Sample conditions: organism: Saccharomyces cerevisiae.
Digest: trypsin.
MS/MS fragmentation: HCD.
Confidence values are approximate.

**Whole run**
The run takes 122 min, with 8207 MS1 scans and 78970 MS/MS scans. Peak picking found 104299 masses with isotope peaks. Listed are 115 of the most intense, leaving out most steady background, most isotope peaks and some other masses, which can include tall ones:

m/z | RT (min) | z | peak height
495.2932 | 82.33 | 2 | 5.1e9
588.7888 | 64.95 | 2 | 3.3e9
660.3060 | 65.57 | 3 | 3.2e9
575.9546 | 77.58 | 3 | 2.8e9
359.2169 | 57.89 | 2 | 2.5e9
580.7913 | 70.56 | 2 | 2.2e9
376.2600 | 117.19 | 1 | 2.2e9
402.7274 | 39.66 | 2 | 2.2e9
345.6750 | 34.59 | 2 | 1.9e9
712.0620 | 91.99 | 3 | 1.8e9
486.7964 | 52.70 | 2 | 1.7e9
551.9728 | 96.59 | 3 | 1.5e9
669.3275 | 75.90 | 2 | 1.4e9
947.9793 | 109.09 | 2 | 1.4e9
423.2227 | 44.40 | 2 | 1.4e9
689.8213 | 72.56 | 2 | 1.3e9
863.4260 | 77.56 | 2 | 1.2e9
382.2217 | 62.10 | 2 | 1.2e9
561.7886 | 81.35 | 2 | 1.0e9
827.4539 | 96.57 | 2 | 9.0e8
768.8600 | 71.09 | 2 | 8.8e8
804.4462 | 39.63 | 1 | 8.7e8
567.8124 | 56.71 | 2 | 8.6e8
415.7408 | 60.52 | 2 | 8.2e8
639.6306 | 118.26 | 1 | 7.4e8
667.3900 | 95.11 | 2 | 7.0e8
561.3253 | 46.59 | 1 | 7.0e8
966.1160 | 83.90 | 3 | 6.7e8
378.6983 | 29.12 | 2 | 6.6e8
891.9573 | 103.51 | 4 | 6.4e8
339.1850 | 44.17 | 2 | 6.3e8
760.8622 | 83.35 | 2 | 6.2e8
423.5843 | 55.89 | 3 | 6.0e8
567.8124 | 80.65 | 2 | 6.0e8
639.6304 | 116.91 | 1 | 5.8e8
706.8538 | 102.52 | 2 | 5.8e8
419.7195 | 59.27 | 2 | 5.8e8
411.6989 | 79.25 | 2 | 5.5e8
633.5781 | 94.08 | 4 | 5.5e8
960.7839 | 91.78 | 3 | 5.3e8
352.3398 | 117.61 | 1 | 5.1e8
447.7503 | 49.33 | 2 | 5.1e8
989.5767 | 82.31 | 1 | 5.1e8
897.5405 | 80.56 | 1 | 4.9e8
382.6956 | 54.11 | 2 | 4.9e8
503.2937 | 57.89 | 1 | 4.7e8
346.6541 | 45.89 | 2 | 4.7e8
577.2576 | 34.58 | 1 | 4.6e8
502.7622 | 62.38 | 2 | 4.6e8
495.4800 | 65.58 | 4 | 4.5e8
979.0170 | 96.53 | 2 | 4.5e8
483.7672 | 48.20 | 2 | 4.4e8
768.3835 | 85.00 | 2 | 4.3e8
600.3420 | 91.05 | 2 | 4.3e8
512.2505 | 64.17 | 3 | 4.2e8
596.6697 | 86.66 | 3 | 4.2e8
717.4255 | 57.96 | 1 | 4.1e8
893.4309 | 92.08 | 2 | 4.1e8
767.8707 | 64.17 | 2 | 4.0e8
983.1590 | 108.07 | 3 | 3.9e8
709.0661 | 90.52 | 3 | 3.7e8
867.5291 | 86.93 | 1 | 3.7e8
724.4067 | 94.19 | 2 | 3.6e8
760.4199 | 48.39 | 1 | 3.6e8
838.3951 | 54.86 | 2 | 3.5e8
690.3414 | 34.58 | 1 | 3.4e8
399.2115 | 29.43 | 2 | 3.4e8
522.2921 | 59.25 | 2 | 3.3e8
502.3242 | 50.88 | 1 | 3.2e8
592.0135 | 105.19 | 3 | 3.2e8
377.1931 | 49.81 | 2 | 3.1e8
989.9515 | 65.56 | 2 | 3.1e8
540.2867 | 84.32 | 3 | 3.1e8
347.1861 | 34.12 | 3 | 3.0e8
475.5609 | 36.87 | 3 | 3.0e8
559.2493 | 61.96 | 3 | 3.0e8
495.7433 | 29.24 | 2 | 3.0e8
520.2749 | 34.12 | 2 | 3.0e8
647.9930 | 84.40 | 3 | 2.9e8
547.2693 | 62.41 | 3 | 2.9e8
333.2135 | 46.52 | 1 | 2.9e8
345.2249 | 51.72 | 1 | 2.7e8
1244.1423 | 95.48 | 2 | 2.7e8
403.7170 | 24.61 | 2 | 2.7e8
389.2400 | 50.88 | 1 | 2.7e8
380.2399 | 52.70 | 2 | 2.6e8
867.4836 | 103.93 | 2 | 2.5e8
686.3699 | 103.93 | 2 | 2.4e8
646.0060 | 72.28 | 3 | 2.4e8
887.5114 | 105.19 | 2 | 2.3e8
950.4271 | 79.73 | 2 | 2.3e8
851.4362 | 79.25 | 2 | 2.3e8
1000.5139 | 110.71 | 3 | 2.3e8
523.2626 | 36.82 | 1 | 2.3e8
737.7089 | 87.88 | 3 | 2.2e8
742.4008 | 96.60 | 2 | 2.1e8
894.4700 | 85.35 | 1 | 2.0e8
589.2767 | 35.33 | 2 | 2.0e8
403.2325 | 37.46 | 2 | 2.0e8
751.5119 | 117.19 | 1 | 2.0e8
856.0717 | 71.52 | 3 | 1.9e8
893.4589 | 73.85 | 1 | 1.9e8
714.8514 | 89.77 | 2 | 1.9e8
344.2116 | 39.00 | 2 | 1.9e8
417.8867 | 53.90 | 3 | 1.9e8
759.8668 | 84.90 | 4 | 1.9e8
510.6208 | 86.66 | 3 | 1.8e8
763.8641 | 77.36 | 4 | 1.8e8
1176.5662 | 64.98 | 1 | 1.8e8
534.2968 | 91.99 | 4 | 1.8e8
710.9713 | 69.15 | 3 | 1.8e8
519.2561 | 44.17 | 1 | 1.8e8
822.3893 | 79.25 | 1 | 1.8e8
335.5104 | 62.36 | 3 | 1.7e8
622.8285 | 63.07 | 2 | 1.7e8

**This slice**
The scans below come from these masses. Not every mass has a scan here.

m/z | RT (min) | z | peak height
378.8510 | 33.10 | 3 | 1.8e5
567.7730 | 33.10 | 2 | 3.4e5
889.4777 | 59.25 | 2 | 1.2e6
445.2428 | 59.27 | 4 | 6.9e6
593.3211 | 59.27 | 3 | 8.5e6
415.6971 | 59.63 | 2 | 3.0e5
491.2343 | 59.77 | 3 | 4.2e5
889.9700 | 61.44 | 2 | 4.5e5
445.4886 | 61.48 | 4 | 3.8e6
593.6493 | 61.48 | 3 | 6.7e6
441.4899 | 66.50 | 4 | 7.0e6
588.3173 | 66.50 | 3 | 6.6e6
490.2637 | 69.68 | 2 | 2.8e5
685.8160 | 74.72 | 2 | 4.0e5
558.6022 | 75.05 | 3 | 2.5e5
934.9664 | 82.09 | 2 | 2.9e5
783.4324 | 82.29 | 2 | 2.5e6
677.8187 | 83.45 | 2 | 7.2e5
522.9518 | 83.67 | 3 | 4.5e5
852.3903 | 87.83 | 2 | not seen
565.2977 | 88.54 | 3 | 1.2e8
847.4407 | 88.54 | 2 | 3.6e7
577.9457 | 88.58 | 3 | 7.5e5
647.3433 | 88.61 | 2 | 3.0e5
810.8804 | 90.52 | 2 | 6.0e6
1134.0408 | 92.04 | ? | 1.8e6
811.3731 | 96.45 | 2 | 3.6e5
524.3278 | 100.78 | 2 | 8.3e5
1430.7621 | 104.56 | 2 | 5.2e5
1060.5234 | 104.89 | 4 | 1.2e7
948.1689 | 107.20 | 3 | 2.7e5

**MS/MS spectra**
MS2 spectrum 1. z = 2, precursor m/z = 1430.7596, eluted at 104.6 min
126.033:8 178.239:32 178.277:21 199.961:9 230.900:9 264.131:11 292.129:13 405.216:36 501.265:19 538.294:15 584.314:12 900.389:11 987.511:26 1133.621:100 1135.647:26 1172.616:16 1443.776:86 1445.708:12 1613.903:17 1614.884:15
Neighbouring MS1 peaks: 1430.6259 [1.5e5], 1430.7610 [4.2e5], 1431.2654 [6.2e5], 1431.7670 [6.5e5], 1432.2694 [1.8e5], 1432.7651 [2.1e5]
Best match: QYLITQN(deam)GSIQGLPNVPQELKDLYK [80%]
Explained peaks:
1133.621,y9
1443.776,y12
405.216,b3
501.265,b4-NH3
1613.903,y14
538.294,y4
292.129,b2
264.131,a2

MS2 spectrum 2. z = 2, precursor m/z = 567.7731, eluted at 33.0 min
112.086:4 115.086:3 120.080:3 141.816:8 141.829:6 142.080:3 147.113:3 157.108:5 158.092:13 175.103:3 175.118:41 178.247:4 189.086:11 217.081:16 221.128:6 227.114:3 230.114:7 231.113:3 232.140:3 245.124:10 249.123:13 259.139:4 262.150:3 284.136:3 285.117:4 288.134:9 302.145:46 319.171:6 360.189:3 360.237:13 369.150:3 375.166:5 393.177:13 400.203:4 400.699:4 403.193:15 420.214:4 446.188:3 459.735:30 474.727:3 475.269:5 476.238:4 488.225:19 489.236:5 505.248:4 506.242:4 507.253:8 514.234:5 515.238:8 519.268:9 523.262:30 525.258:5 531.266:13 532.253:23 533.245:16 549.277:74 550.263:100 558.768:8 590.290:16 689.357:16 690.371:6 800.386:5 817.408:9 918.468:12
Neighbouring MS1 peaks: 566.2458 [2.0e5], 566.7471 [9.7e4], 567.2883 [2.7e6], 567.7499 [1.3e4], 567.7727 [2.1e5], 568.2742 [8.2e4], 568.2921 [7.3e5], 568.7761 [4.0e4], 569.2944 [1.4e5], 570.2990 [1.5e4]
Best match: SETQVDDKGR [99%]
Explained peaks:
175.118,y1
459.735,y8++
590.290,y5
217.081,b2
689.357,y6
360.237,y3
158.092,y1-NH3
918.468,y8
189.086,a2
817.408,y7
558.768,p-H2O++
475.269,y4
157.108,y1-H2O
800.386,y7-NH3
400.699,y7-NH3++
400.203,y7-H2O++
112.086,immonium R-NH3
446.188,b4
232.140,y2

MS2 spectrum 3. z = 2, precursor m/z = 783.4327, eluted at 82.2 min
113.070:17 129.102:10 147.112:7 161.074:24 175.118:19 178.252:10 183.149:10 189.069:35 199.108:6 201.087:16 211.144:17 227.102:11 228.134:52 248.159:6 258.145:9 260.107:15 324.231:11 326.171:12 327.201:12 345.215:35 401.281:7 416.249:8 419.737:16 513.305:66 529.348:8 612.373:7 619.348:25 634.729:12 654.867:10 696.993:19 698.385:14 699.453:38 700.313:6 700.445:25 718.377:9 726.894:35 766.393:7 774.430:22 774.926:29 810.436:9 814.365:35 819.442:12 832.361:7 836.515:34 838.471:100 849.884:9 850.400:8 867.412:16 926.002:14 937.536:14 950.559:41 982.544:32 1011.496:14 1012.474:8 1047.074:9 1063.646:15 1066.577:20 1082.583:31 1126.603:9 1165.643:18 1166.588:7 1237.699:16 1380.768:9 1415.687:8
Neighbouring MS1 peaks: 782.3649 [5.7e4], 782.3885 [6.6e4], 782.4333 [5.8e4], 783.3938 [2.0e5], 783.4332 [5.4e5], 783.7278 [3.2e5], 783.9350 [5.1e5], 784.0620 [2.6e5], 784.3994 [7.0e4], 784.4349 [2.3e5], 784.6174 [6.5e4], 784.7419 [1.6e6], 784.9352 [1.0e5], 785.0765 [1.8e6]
Best match: IGSAC[+71.0371]LNHGLQILR [90%]
Explained peaks:
950.559,y8
699.453,y6
726.894,y13++
836.515,y7
774.926,p-NH3++
619.348,y10++
774.430,p-H2O++
175.118,y1
1237.699,y10
867.412,b8
1063.646,y9
698.385,y12++
654.867,y11++
258.145,b3
718.377,y13-NH3++
529.348,y4
850.400,b8-NH3

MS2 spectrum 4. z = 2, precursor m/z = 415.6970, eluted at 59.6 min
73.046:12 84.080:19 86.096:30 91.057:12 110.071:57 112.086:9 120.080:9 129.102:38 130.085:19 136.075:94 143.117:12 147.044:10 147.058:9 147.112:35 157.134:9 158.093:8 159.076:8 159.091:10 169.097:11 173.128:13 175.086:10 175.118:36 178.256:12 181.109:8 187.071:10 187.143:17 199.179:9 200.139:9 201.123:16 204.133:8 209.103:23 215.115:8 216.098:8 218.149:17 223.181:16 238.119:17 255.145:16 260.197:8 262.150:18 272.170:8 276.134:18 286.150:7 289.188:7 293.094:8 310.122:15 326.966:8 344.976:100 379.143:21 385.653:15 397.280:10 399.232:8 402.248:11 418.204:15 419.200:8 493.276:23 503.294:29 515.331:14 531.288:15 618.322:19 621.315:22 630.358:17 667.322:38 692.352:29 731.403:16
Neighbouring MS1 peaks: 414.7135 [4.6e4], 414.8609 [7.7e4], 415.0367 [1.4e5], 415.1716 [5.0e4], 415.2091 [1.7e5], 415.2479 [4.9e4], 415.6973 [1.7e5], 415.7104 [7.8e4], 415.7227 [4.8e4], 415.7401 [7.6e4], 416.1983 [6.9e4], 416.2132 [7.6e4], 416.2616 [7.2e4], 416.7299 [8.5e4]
Best match: YC[+71.0371]GFAAK [90%]
Explained peaks:
136.075,immonium Y
129.102,y1-H2O
667.322,y6
147.112,y1
493.276,y5
379.143,int C[+71.0371]GF
130.085,y1-NH3
84.080,immonium K-NH3
276.134,int GFA
218.149,y2
201.123,y2-NH3
310.122,a2
200.139,y2-H2O
120.080,immonium F
289.188,y3

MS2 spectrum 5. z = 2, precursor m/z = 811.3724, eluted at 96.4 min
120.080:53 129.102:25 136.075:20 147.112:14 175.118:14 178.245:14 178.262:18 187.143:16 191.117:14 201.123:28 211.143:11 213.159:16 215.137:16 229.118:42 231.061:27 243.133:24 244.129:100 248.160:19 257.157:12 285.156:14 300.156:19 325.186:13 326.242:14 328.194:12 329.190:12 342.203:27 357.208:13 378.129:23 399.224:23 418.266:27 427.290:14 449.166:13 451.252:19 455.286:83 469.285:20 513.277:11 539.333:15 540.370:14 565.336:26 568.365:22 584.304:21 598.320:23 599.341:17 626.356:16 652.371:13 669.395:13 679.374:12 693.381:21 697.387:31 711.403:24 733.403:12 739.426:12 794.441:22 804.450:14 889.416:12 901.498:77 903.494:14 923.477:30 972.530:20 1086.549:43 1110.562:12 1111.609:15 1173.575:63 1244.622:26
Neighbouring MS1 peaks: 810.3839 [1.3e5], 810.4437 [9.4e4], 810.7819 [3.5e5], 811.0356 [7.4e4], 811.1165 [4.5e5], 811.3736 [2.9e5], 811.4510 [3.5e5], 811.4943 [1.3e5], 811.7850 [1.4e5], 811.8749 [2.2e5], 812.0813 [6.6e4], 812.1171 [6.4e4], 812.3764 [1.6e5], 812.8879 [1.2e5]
Best match: N(deam)DFASYETQFGITK [98%]
Explained peaks:
1173.575,y10
120.080,immonium F
1086.549,y9
923.477,y8
418.266,y4
231.061,b2
1244.622,y11
565.336,y5
129.102,y1-H2O
378.129,b3
794.441,y7
693.381,y6
136.075,immonium Y
248.160,y2
147.112,y1
449.166,b4

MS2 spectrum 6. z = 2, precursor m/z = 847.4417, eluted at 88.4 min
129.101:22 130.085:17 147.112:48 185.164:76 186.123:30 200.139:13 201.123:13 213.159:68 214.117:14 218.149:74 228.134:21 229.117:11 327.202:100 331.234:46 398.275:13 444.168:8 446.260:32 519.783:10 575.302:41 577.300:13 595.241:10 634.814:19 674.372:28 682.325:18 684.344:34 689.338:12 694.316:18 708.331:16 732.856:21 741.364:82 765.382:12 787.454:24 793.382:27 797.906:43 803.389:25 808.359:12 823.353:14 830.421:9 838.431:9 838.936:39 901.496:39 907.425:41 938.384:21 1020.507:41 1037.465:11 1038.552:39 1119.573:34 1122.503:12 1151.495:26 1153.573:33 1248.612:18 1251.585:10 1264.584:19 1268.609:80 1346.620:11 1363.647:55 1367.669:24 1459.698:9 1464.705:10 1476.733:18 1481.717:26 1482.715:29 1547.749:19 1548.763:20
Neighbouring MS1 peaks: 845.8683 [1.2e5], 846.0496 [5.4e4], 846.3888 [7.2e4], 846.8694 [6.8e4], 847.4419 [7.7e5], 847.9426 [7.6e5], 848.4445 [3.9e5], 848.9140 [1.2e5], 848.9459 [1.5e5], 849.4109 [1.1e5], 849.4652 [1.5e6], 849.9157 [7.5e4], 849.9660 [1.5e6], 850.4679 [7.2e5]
Best match: VLNVDDHNLVEDLAK [99%]
Explained peaks:
327.202,b3
741.364,y13++
1268.609,y11
185.164,a2
218.149,y2
213.159,b2
1363.647,b12
147.112,y1
331.234,y3
797.906,y14++
575.302,y5
1020.507,b9
907.425,b8
901.496,y8
838.936,p-NH3++
1038.552,y9
684.344,y12++
1119.573,b10
1153.573,y10
446.260,y4
186.123,int NV-CO
1482.715,y13 isotope
674.372,y6
793.382,b7
1481.717,y13
787.454,y7
1367.669,y12
129.101,y1-H2O
732.856,y13-NH3++
228.134,int LN
1548.763,b14 isotope
634.814,y11++
1547.749,b14
1476.733,b13
1248.612,b11
682.325,b12++
130.085,y1-NH3
214.117,int NV
200.139,y2-H2O
201.123,y2-NH3
577.300,y10++
765.382,b14-H2O++
229.117,int VE
1346.620,b12-NH3
1251.585,y11-NH3
519.783,y9++
1464.705,y13-NH3
838.431,p-H2O++
1459.698,b13-NH3
444.168,int NVDD

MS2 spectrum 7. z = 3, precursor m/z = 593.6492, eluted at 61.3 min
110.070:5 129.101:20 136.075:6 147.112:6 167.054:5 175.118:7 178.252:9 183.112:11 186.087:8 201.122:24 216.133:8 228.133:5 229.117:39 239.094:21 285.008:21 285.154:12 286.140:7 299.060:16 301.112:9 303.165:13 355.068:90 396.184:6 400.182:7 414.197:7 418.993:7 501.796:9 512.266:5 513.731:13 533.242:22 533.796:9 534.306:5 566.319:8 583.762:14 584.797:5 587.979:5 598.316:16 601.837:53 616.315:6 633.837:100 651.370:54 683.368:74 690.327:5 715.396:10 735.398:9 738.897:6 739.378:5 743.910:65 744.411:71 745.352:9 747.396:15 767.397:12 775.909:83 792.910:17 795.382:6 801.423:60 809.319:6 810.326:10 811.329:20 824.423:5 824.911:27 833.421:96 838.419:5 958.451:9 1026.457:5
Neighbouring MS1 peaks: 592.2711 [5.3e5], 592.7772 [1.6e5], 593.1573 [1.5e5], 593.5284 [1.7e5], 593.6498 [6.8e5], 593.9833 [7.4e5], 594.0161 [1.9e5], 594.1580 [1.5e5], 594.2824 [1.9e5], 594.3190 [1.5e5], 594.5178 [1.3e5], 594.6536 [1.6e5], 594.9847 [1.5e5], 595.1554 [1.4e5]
Best match: IN(deam)GQVAERPQHLIM(ox)R [98%]
Explained peaks:
633.837,y10++
833.421,y14++
775.909,y13++
683.368,y11++
744.411,y13-CH4SO++ isotope
743.910,y13-CH4SO++
801.423,y14-CH4SO++
651.370,y11-CH4SO++
601.837,y10-CH4SO++
229.117,b2
824.911,y14-NH3++
201.122,a2
598.316,y9++
747.396,y12++
285.154,int GQV
767.397,y13-NH3++
715.396,y12-CH4SO++
533.796,y8++
301.112,int N(deam)GQ
501.796,y8-CH4SO++
566.319,y9-CH4SO++
186.087,int GQ
400.182,int N(deam)GQV
175.118,y1
414.197,b4
286.140,b3
616.315,b11++
396.184,b4-H2O
228.133,int QV
110.070,immonium H
824.423,y14-H2O++

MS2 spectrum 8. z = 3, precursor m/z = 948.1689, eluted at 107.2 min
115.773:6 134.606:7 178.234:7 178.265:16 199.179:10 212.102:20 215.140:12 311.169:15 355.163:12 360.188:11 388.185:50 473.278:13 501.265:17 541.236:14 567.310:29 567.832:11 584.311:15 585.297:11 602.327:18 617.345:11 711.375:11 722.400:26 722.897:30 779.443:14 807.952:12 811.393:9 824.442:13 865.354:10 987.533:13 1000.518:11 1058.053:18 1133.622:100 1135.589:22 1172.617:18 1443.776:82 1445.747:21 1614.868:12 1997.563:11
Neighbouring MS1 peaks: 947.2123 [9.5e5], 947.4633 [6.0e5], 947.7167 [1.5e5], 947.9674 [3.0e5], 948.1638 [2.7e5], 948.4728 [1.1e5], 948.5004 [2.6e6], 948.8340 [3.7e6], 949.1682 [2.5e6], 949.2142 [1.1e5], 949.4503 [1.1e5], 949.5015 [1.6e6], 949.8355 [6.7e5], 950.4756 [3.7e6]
Best match: (pyro)-QYLITQNGSIQGLPNVPQELKDLYK [60%]
Explained peaks:
1133.622,y9
1443.776,y12
388.185,b3
722.897,y12++ isotope
567.310,y9++
722.400,y12++
212.102,int PN
602.327,b5
501.265,b4
311.169,int PNV
584.311,b5-H2O
473.278,a4
215.140,int IT
585.297,b5-NH3
360.188,a3

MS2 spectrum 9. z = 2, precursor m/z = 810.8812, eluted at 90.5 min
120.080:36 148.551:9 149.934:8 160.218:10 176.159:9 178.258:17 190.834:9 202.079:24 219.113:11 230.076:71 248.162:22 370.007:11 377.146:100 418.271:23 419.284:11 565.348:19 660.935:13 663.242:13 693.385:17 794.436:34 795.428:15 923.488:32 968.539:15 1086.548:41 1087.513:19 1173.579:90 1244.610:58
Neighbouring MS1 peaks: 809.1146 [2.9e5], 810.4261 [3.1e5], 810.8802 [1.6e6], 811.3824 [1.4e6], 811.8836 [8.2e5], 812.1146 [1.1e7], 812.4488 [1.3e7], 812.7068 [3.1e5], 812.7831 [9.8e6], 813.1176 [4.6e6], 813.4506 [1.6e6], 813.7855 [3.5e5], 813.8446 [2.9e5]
Against scan 5, this peptide measures about 0.98 Da lighter. Recurring here: that scan's y2, y4, y6, y7, y8, y9, y10 and y11. Shifted by that mass: scan 5's b2 to 230.076, b3 to 377.146.
Best match: NDFASYETQFGITK [99%]
Explained peaks:
377.146,b3
1173.579,y10
230.076,b2
1244.610,y11
1086.548,y9
120.080,immonium F
794.436,y7
923.488,y8
202.079,a2
418.271,y4
248.162,y2
693.385,y6
219.113,int FA

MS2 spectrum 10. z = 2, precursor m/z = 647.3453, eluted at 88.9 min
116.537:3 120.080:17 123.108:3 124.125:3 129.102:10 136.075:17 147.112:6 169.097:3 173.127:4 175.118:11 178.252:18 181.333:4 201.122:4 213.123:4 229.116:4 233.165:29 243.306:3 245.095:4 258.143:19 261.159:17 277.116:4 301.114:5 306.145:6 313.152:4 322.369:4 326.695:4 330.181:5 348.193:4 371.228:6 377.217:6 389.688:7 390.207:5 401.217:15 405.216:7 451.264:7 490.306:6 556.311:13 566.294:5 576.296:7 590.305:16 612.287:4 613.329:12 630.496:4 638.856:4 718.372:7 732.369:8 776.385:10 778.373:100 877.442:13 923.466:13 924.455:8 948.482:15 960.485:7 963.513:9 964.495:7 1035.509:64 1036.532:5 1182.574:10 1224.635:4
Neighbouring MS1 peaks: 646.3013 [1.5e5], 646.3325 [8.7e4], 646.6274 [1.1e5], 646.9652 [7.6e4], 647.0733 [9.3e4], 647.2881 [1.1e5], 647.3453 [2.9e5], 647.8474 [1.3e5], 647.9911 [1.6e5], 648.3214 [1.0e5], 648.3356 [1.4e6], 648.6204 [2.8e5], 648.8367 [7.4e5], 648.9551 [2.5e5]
Best match: SGILFYGPPGTGK [99%]
Explained peaks:
258.143,b3
120.080,immonium F
136.075,immonium Y
923.466,y9
556.311,y6
613.329,y7
129.102,y1-H2O
776.385,y8
371.228,b4
147.112,y1
1036.532,y10

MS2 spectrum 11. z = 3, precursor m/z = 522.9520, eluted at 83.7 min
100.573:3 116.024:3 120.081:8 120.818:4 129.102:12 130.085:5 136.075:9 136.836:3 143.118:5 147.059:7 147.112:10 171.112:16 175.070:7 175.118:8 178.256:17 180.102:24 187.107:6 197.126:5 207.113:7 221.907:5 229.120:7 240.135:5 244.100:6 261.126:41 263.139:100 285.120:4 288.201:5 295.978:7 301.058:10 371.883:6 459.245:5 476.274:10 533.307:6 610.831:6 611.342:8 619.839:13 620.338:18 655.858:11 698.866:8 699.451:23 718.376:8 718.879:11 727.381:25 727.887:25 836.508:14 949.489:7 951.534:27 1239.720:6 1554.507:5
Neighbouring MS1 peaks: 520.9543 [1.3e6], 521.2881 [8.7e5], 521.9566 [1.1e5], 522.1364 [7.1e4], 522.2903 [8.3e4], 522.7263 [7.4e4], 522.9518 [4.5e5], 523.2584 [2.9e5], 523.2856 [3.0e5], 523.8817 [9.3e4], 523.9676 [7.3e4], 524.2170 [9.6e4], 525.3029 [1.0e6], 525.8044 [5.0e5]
Relative to scan 3, the neutral mass is about 0.98 Da heavier. Recurring here: that scan's y1, y6 and y7. Moved by the same mass, divided by the ion's charge: scan 3's y8 to 951.534, y10++ to 619.839, y12++ to 698.866, y13++ to 727.381.
Best match: IGSAC[+71.0371]LN[+0.9840]HGLQILR [90%]
Explained peaks:
951.534,y8
727.887,y13++ isotope
727.381,y13++
699.451,y6
620.338,y10++ isotope
171.112,b2
836.508,y7
619.839,y10++
718.879,y13-H2O++ isotope
476.274,y8++
718.376,y13-H2O++
698.866,y12++
175.118,y1
288.201,y2
240.135,b3-H2O
143.118,a2

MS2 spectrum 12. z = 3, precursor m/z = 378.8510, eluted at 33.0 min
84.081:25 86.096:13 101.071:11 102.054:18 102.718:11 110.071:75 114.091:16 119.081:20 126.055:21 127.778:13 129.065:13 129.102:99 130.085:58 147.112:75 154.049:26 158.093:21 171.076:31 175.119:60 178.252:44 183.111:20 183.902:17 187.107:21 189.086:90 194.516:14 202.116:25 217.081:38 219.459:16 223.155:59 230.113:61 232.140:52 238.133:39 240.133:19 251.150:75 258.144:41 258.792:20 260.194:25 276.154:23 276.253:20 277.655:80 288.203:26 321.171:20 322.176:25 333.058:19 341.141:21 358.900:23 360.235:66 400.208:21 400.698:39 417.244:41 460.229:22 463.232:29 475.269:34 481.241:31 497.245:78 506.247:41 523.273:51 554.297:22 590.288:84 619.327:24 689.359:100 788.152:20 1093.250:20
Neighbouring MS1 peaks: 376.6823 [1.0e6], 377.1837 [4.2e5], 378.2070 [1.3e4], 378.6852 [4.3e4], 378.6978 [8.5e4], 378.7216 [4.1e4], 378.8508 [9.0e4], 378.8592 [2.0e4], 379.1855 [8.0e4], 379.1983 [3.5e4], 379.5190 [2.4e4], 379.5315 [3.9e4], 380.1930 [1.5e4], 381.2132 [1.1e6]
The same neutral mass as scan 2, in a different charge state and at about the same time. Recurring here: scan 2's b2, y1, y2, y3, y5 and y6.
Best match: SETQVDDKGR [99%]
Explained peaks:
689.359,y6
189.086,a2
590.288,y5
360.235,y3
175.119,y1
232.140,y2
400.698,y7-NH3++
238.133,y4++
217.081,b2
84.081,immonium K-NH3
158.093,y1-NH3
400.208,y7-H2O++
102.054,immonium E
101.071,immonium Q

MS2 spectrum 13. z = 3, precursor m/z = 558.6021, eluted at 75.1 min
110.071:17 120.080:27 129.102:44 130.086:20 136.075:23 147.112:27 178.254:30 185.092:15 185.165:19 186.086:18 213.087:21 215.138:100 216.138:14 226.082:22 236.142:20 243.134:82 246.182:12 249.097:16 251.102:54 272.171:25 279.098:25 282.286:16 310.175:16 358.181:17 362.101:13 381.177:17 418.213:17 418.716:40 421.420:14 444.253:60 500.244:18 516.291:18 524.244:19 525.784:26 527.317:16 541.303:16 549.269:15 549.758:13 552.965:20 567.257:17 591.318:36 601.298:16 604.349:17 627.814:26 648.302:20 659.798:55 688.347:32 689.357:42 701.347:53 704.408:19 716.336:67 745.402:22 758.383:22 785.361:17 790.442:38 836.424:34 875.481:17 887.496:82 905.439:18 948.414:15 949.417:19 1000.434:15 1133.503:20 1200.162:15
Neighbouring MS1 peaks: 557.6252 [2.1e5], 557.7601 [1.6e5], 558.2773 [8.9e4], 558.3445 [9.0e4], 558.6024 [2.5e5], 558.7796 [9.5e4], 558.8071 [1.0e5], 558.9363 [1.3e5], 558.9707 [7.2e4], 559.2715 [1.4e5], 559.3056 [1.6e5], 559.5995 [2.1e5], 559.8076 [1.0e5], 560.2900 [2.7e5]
Best match: LELGQGQYHSIEHY [90%]
Explained peaks:
215.138,a2
243.134,b2
716.336,y12++
659.798,y11++
136.075,immonium Y
648.302,y5
1133.503,y9
785.361,y6
567.257,y9++
110.071,immonium H
541.303,b5
948.414,y7

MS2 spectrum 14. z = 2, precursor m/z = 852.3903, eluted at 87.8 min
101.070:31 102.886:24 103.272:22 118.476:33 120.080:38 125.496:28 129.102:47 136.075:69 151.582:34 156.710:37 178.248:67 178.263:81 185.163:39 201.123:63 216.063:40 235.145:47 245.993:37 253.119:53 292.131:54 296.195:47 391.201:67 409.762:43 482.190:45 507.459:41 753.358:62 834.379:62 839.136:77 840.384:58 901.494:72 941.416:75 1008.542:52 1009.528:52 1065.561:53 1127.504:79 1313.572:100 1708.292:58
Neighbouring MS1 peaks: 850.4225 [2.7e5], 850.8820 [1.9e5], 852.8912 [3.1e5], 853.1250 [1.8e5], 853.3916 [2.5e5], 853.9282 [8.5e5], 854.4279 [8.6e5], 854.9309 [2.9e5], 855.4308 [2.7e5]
Best match: VYQWWTTQDM(ox)TTK [90%]
Explained peaks:
1313.572,y10
1127.504,y9
941.416,y8
136.075,immonium Y
391.201,b3
840.384,y7
235.145,a2
129.102,y1-H2O
101.070,immonium Q

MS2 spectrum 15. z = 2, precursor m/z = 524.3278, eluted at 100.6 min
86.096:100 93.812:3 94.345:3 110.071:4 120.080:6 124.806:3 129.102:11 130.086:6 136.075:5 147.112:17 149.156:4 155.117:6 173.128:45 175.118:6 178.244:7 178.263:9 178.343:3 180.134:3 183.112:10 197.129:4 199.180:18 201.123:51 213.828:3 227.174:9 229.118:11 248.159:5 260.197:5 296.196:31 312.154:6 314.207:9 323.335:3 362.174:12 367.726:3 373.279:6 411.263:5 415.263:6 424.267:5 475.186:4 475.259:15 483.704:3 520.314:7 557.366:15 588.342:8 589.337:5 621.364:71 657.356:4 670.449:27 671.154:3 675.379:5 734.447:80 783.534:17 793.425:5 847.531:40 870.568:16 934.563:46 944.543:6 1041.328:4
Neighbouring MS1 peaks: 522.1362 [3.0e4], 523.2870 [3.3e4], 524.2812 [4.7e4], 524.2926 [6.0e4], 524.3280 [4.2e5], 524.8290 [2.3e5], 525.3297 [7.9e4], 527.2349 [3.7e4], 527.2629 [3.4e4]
Best match: LSIITM(ox)LIK [99%]
Explained peaks:
86.096,immonium L/I
734.447,y6
621.364,y5
201.123,b2
934.563,y8
173.128,a2
847.531,y7
296.196,b3-H2O
670.449,y6-CH4SO
199.180,int II-CO
147.112,y1
783.534,y7-CH4SO
870.568,y8-CH4SO
557.366,y5-CH4SO
475.259,int IITM(ox)
362.174,int ITM(ox)
129.102,y1-H2O
183.112,b2-H2O
227.174,int II
314.207,b3
520.314,y4
373.279,y3
415.263,y7-H2O++
130.086,y1-NH3
260.197,y2
424.267,y7++
675.379,b6
657.356,b6-H2O
367.726,y6++

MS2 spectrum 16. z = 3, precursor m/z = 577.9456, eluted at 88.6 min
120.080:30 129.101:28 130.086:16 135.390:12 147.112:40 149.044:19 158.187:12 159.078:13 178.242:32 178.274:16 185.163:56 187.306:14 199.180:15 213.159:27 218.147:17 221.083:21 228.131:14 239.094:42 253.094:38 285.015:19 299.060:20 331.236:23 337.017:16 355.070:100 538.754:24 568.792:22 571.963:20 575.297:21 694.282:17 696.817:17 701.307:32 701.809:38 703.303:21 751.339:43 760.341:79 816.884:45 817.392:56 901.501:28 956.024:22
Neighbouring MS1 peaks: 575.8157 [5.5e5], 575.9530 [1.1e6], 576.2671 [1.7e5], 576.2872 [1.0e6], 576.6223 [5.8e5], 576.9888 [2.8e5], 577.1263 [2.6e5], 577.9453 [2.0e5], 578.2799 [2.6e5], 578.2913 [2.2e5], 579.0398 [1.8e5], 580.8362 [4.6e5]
Relative to scan 6, the neutral mass is about 37.95 Da heavier. The peaks in common include that scan's b2, y1, y2, y3, y5 and y8. Shifted by that mass, divided by the ion's charge: that scan's b12++ to 701.307, y13++ to 760.341, y14++ to 816.884.
Best match: VLNVDDHNLVEDLAK + a calcium ion in place of two protons (+37.947 Da) (site open) [90%]
Explained peaks:
760.341,y13++
817.392,y14++ isotope
185.163,a2
816.884,y14++
751.339,y13-H2O++
147.112,y1
701.809,b12++ isotope
253.094,int DH
701.307,b12++
129.101,y1-H2O
901.501,y8
213.159,b2
331.236,y3
568.792,y10-NH3++
575.297,y5
694.282,b6
218.147,y2
130.086,y1-NH3

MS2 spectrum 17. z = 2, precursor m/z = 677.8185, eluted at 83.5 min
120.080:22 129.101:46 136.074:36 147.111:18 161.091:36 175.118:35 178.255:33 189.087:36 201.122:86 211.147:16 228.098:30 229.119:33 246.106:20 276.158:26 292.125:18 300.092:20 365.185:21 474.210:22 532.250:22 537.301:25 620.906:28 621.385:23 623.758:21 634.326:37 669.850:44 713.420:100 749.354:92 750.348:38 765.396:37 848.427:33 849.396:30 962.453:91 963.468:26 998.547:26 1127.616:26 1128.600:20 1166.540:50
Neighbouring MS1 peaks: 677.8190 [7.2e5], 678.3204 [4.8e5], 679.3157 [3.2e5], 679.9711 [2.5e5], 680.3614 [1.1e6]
Best match: TSGFNVDLNMEK [99%]
Explained peaks:
749.354,y6
962.453,y8
1166.540,y10
129.101,y1-H2O
634.326,y5
161.091,a2
189.087,b2
848.427,y7
228.098,b3-H2O
276.158,y2
120.080,immonium F
246.106,b3
147.111,y1

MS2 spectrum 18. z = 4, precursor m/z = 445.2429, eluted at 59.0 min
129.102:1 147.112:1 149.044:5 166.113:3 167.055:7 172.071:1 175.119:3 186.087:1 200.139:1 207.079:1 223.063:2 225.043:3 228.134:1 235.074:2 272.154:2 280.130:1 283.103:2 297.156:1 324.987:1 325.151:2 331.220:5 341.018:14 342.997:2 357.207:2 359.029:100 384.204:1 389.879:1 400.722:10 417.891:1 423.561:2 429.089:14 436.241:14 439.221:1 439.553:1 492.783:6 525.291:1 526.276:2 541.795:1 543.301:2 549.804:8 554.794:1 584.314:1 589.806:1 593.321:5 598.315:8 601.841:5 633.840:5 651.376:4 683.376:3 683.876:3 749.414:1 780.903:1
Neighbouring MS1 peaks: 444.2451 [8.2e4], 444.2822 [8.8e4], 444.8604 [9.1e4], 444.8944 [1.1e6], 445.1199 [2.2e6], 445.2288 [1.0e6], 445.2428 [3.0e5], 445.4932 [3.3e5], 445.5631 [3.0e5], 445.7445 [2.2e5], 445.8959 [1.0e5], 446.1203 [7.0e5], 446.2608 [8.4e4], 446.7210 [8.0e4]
Compared with scan 7, this peptide measures about 0.98 Da lighter. Shared peaks include scan 7's y1, y10++ and y11++. Shifted by that mass: that scan's b2 to 228.134.
Best match: INGQVAERPQHLIM(ox)R [90%]
Explained peaks:
593.321,p+++
601.841,y10-CH4SO++
633.840,y10++
651.376,y11-CH4SO++
683.876,y11++ isotope
683.376,y11++
175.119,y1
589.806,y9-NH3++
525.291,y8-NH3++
228.134,b2
200.139,a2

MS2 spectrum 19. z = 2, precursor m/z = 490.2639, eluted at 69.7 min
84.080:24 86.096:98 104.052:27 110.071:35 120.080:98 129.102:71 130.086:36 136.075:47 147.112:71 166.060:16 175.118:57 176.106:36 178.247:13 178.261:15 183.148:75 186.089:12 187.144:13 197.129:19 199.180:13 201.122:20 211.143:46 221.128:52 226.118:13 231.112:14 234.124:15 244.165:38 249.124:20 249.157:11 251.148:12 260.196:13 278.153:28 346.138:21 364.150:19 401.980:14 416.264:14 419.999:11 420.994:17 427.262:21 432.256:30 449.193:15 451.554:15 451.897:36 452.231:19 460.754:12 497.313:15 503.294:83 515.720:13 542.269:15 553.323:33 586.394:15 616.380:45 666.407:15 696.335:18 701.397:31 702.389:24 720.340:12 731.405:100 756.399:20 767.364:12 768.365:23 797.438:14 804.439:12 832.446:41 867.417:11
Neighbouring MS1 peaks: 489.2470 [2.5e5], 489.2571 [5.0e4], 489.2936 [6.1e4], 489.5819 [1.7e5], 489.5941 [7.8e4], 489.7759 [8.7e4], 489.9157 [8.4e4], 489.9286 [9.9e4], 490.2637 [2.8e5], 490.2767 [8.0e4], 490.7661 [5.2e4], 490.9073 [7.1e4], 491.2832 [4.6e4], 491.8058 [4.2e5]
Best match: FTDIAGTVR [99%]
Explained peaks:
731.405,y7
86.096,immonium L/I
120.080,immonium F
503.294,y5
175.118,y1
221.128,a2
616.380,y6
832.446,y8
432.256,y4
346.138,b3-H2O
249.124,b2
364.150,b3
231.112,b2-H2O

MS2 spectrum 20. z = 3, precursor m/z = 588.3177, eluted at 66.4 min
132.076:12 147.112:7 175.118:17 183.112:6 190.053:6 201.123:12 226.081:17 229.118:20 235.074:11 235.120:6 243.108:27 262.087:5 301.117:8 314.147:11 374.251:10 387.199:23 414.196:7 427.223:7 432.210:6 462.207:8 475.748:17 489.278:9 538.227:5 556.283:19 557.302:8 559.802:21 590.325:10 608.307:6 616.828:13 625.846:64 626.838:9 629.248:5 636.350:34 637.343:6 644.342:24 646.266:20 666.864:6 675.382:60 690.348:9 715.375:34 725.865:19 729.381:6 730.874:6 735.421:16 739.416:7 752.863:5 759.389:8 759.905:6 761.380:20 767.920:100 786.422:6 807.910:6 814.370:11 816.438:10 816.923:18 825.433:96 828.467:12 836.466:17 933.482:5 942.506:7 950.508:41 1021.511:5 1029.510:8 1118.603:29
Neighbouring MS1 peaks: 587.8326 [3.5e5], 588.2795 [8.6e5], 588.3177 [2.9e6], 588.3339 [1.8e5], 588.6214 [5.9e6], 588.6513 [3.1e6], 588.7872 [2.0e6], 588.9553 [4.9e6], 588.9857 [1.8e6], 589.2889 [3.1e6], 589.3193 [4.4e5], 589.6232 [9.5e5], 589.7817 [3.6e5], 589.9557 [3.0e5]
Against scan 7, this peptide measures about 15.99 Da lighter. The peaks in common include scan 7's b2, b4 and y1. Shifted by that mass, divided by the ion's charge: scan 7's y9++ to 590.325, y10++ to 625.846, y11++ to 675.382, y12++ to 739.416, y13++ to 767.920.
Best match: IN(deam)GQVAERPQHLIMR [99%]
Explained peaks:
767.920,y13++
825.433,y14++
625.846,y10++
675.382,y11++
229.118,b2
816.923,y14-NH3++
175.118,y1
616.828,y10-H2O++
201.123,a2
590.325,y9++
816.438,y14-H2O++
759.389,y13-NH3++
301.117,int N(deam)GQ
739.416,y12++
414.196,b4
666.864,y11-NH3++

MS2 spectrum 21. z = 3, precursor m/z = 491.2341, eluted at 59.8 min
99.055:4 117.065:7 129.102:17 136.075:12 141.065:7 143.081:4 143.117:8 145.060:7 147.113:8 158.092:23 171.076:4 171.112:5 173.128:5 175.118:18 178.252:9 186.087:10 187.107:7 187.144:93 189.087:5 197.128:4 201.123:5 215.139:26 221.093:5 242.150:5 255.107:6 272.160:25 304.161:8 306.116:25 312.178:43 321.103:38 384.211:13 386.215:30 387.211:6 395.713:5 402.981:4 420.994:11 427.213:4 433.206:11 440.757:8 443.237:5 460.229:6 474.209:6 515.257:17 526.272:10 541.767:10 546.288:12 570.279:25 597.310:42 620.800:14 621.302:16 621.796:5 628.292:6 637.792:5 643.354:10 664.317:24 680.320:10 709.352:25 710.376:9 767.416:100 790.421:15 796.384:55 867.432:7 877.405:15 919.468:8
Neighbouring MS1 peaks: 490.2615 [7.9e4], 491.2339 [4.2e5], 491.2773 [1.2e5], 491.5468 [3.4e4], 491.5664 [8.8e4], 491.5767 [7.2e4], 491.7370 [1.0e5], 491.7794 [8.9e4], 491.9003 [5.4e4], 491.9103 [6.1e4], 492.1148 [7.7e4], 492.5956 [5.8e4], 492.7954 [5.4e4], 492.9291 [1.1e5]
Best match: GSSTGYEFKEPNR [99%]
Explained peaks:
386.215,y3
570.279,y9++
664.317,y11++
158.092,y1-NH3
175.118,y1
515.257,y4
621.302,y10++ isotope
790.421,y6
620.800,y10++
136.075,immonium Y
541.767,y8++
643.354,y5
919.468,y7
117.065,a2
145.060,b2
395.713,y6++

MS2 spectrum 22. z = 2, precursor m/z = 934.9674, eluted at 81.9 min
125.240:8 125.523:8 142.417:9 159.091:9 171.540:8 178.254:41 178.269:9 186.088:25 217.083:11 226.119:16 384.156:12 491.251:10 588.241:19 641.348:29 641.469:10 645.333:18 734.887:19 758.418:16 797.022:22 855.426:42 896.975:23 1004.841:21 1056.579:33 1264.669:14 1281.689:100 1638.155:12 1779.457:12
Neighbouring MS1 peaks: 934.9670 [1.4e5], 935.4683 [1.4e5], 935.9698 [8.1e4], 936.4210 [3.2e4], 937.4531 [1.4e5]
Best match: GQSEWPQGLQLNQQQK [90%]
Explained peaks:
1281.689,y11
1056.579,y9
641.348,y11++
186.088,b2
588.241,b5
645.333,y5
758.418,y6
226.119,int PQ
1264.669,y11-NH3
384.156,b4-H2O
217.083,int SE
159.091,immonium W

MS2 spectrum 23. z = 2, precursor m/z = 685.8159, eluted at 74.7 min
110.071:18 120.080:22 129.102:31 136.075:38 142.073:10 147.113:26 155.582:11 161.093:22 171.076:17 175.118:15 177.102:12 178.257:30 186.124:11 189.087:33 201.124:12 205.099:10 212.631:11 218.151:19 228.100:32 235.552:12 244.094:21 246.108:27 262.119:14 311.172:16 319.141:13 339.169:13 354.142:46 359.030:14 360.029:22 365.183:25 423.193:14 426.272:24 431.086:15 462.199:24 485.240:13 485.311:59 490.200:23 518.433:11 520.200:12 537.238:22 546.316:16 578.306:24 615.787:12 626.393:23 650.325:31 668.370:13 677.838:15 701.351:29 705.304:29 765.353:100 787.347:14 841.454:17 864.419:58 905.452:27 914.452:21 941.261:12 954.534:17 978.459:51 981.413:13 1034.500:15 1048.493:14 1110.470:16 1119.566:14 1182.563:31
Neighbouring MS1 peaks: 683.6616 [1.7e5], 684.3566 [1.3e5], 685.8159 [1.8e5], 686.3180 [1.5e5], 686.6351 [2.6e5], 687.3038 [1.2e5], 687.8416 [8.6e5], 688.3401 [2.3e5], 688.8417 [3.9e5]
Relative to scan 17, this peptide measures about 15.99 Da heavier. Recurring here: that scan's b2, b3 and y1. Shifted by that mass: that scan's y5 to 650.325, y6 to 765.353, y7 to 864.419, y8 to 978.459.
Best match: TSGFNVDLNM(ox)EK [99%]
Explained peaks:
765.353,y6
864.419,y7
978.459,y8
189.087,b2
228.100,b3-H2O
129.102,y1-H2O
650.325,y5
1182.563,y10
701.351,y6-CH4SO
246.108,b3
147.113,y1
490.200,b5-NH3
537.238,y4
120.080,immonium F
161.093,a2
171.076,b2-H2O
423.193,y3
319.141,int GFN
520.200,y4-NH3

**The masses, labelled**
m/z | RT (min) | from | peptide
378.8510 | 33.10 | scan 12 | SETQVDDKGR
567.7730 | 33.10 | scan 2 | SETQVDDKGR
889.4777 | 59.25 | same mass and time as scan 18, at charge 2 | INGQVAERPQHLIM(ox)R
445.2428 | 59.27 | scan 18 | INGQVAERPQHLIM(ox)R
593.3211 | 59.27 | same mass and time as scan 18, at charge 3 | INGQVAERPQHLIM(ox)R
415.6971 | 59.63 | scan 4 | YC[+71.0371]GFAAK
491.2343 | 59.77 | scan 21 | GSSTGYEFKEPNR
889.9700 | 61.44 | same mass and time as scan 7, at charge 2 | IN(deam)GQVAERPQHLIM(ox)R
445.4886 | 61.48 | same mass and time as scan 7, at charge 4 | IN(deam)GQVAERPQHLIM(ox)R
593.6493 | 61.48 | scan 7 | IN(deam)GQVAERPQHLIM(ox)R
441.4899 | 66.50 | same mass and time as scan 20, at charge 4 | IN(deam)GQVAERPQHLIMR
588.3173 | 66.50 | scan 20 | IN(deam)GQVAERPQHLIMR
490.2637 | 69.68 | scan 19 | FTDIAGTVR
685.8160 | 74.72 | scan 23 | TSGFNVDLNM(ox)EK
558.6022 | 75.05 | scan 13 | LELGQGQYHSIEHY
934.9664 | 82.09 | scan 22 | GQSEWPQGLQLNQQQK
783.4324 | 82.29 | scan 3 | IGSAC[+71.0371]LNHGLQILR
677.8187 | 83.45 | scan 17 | TSGFNVDLNMEK
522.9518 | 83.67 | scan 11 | IGSAC[+71.0371]LN[+0.9840]HGLQILR
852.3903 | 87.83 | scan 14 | VYQWWTTQDM(ox)TTK
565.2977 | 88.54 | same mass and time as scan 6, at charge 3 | VLNVDDHNLVEDLAK
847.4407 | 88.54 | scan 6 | VLNVDDHNLVEDLAK
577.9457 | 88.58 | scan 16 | VLNVDDHNLVEDLAK + a calcium ion in place of two protons (+37.947 Da) (site open)
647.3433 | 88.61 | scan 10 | SGILFYGPPGTGK
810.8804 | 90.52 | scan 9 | NDFASYETQFGITK
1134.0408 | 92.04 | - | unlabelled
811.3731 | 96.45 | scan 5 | N(deam)DFASYETQFGITK
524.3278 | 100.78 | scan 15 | LSIITM(ox)LIK
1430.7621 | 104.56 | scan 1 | QYLITQN(deam)GSIQGLPNVPQELKDLYK (uncertain)
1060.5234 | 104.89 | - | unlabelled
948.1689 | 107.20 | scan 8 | (pyro)-QYLITQNGSIQGLPNVPQELKDLYK (uncertain)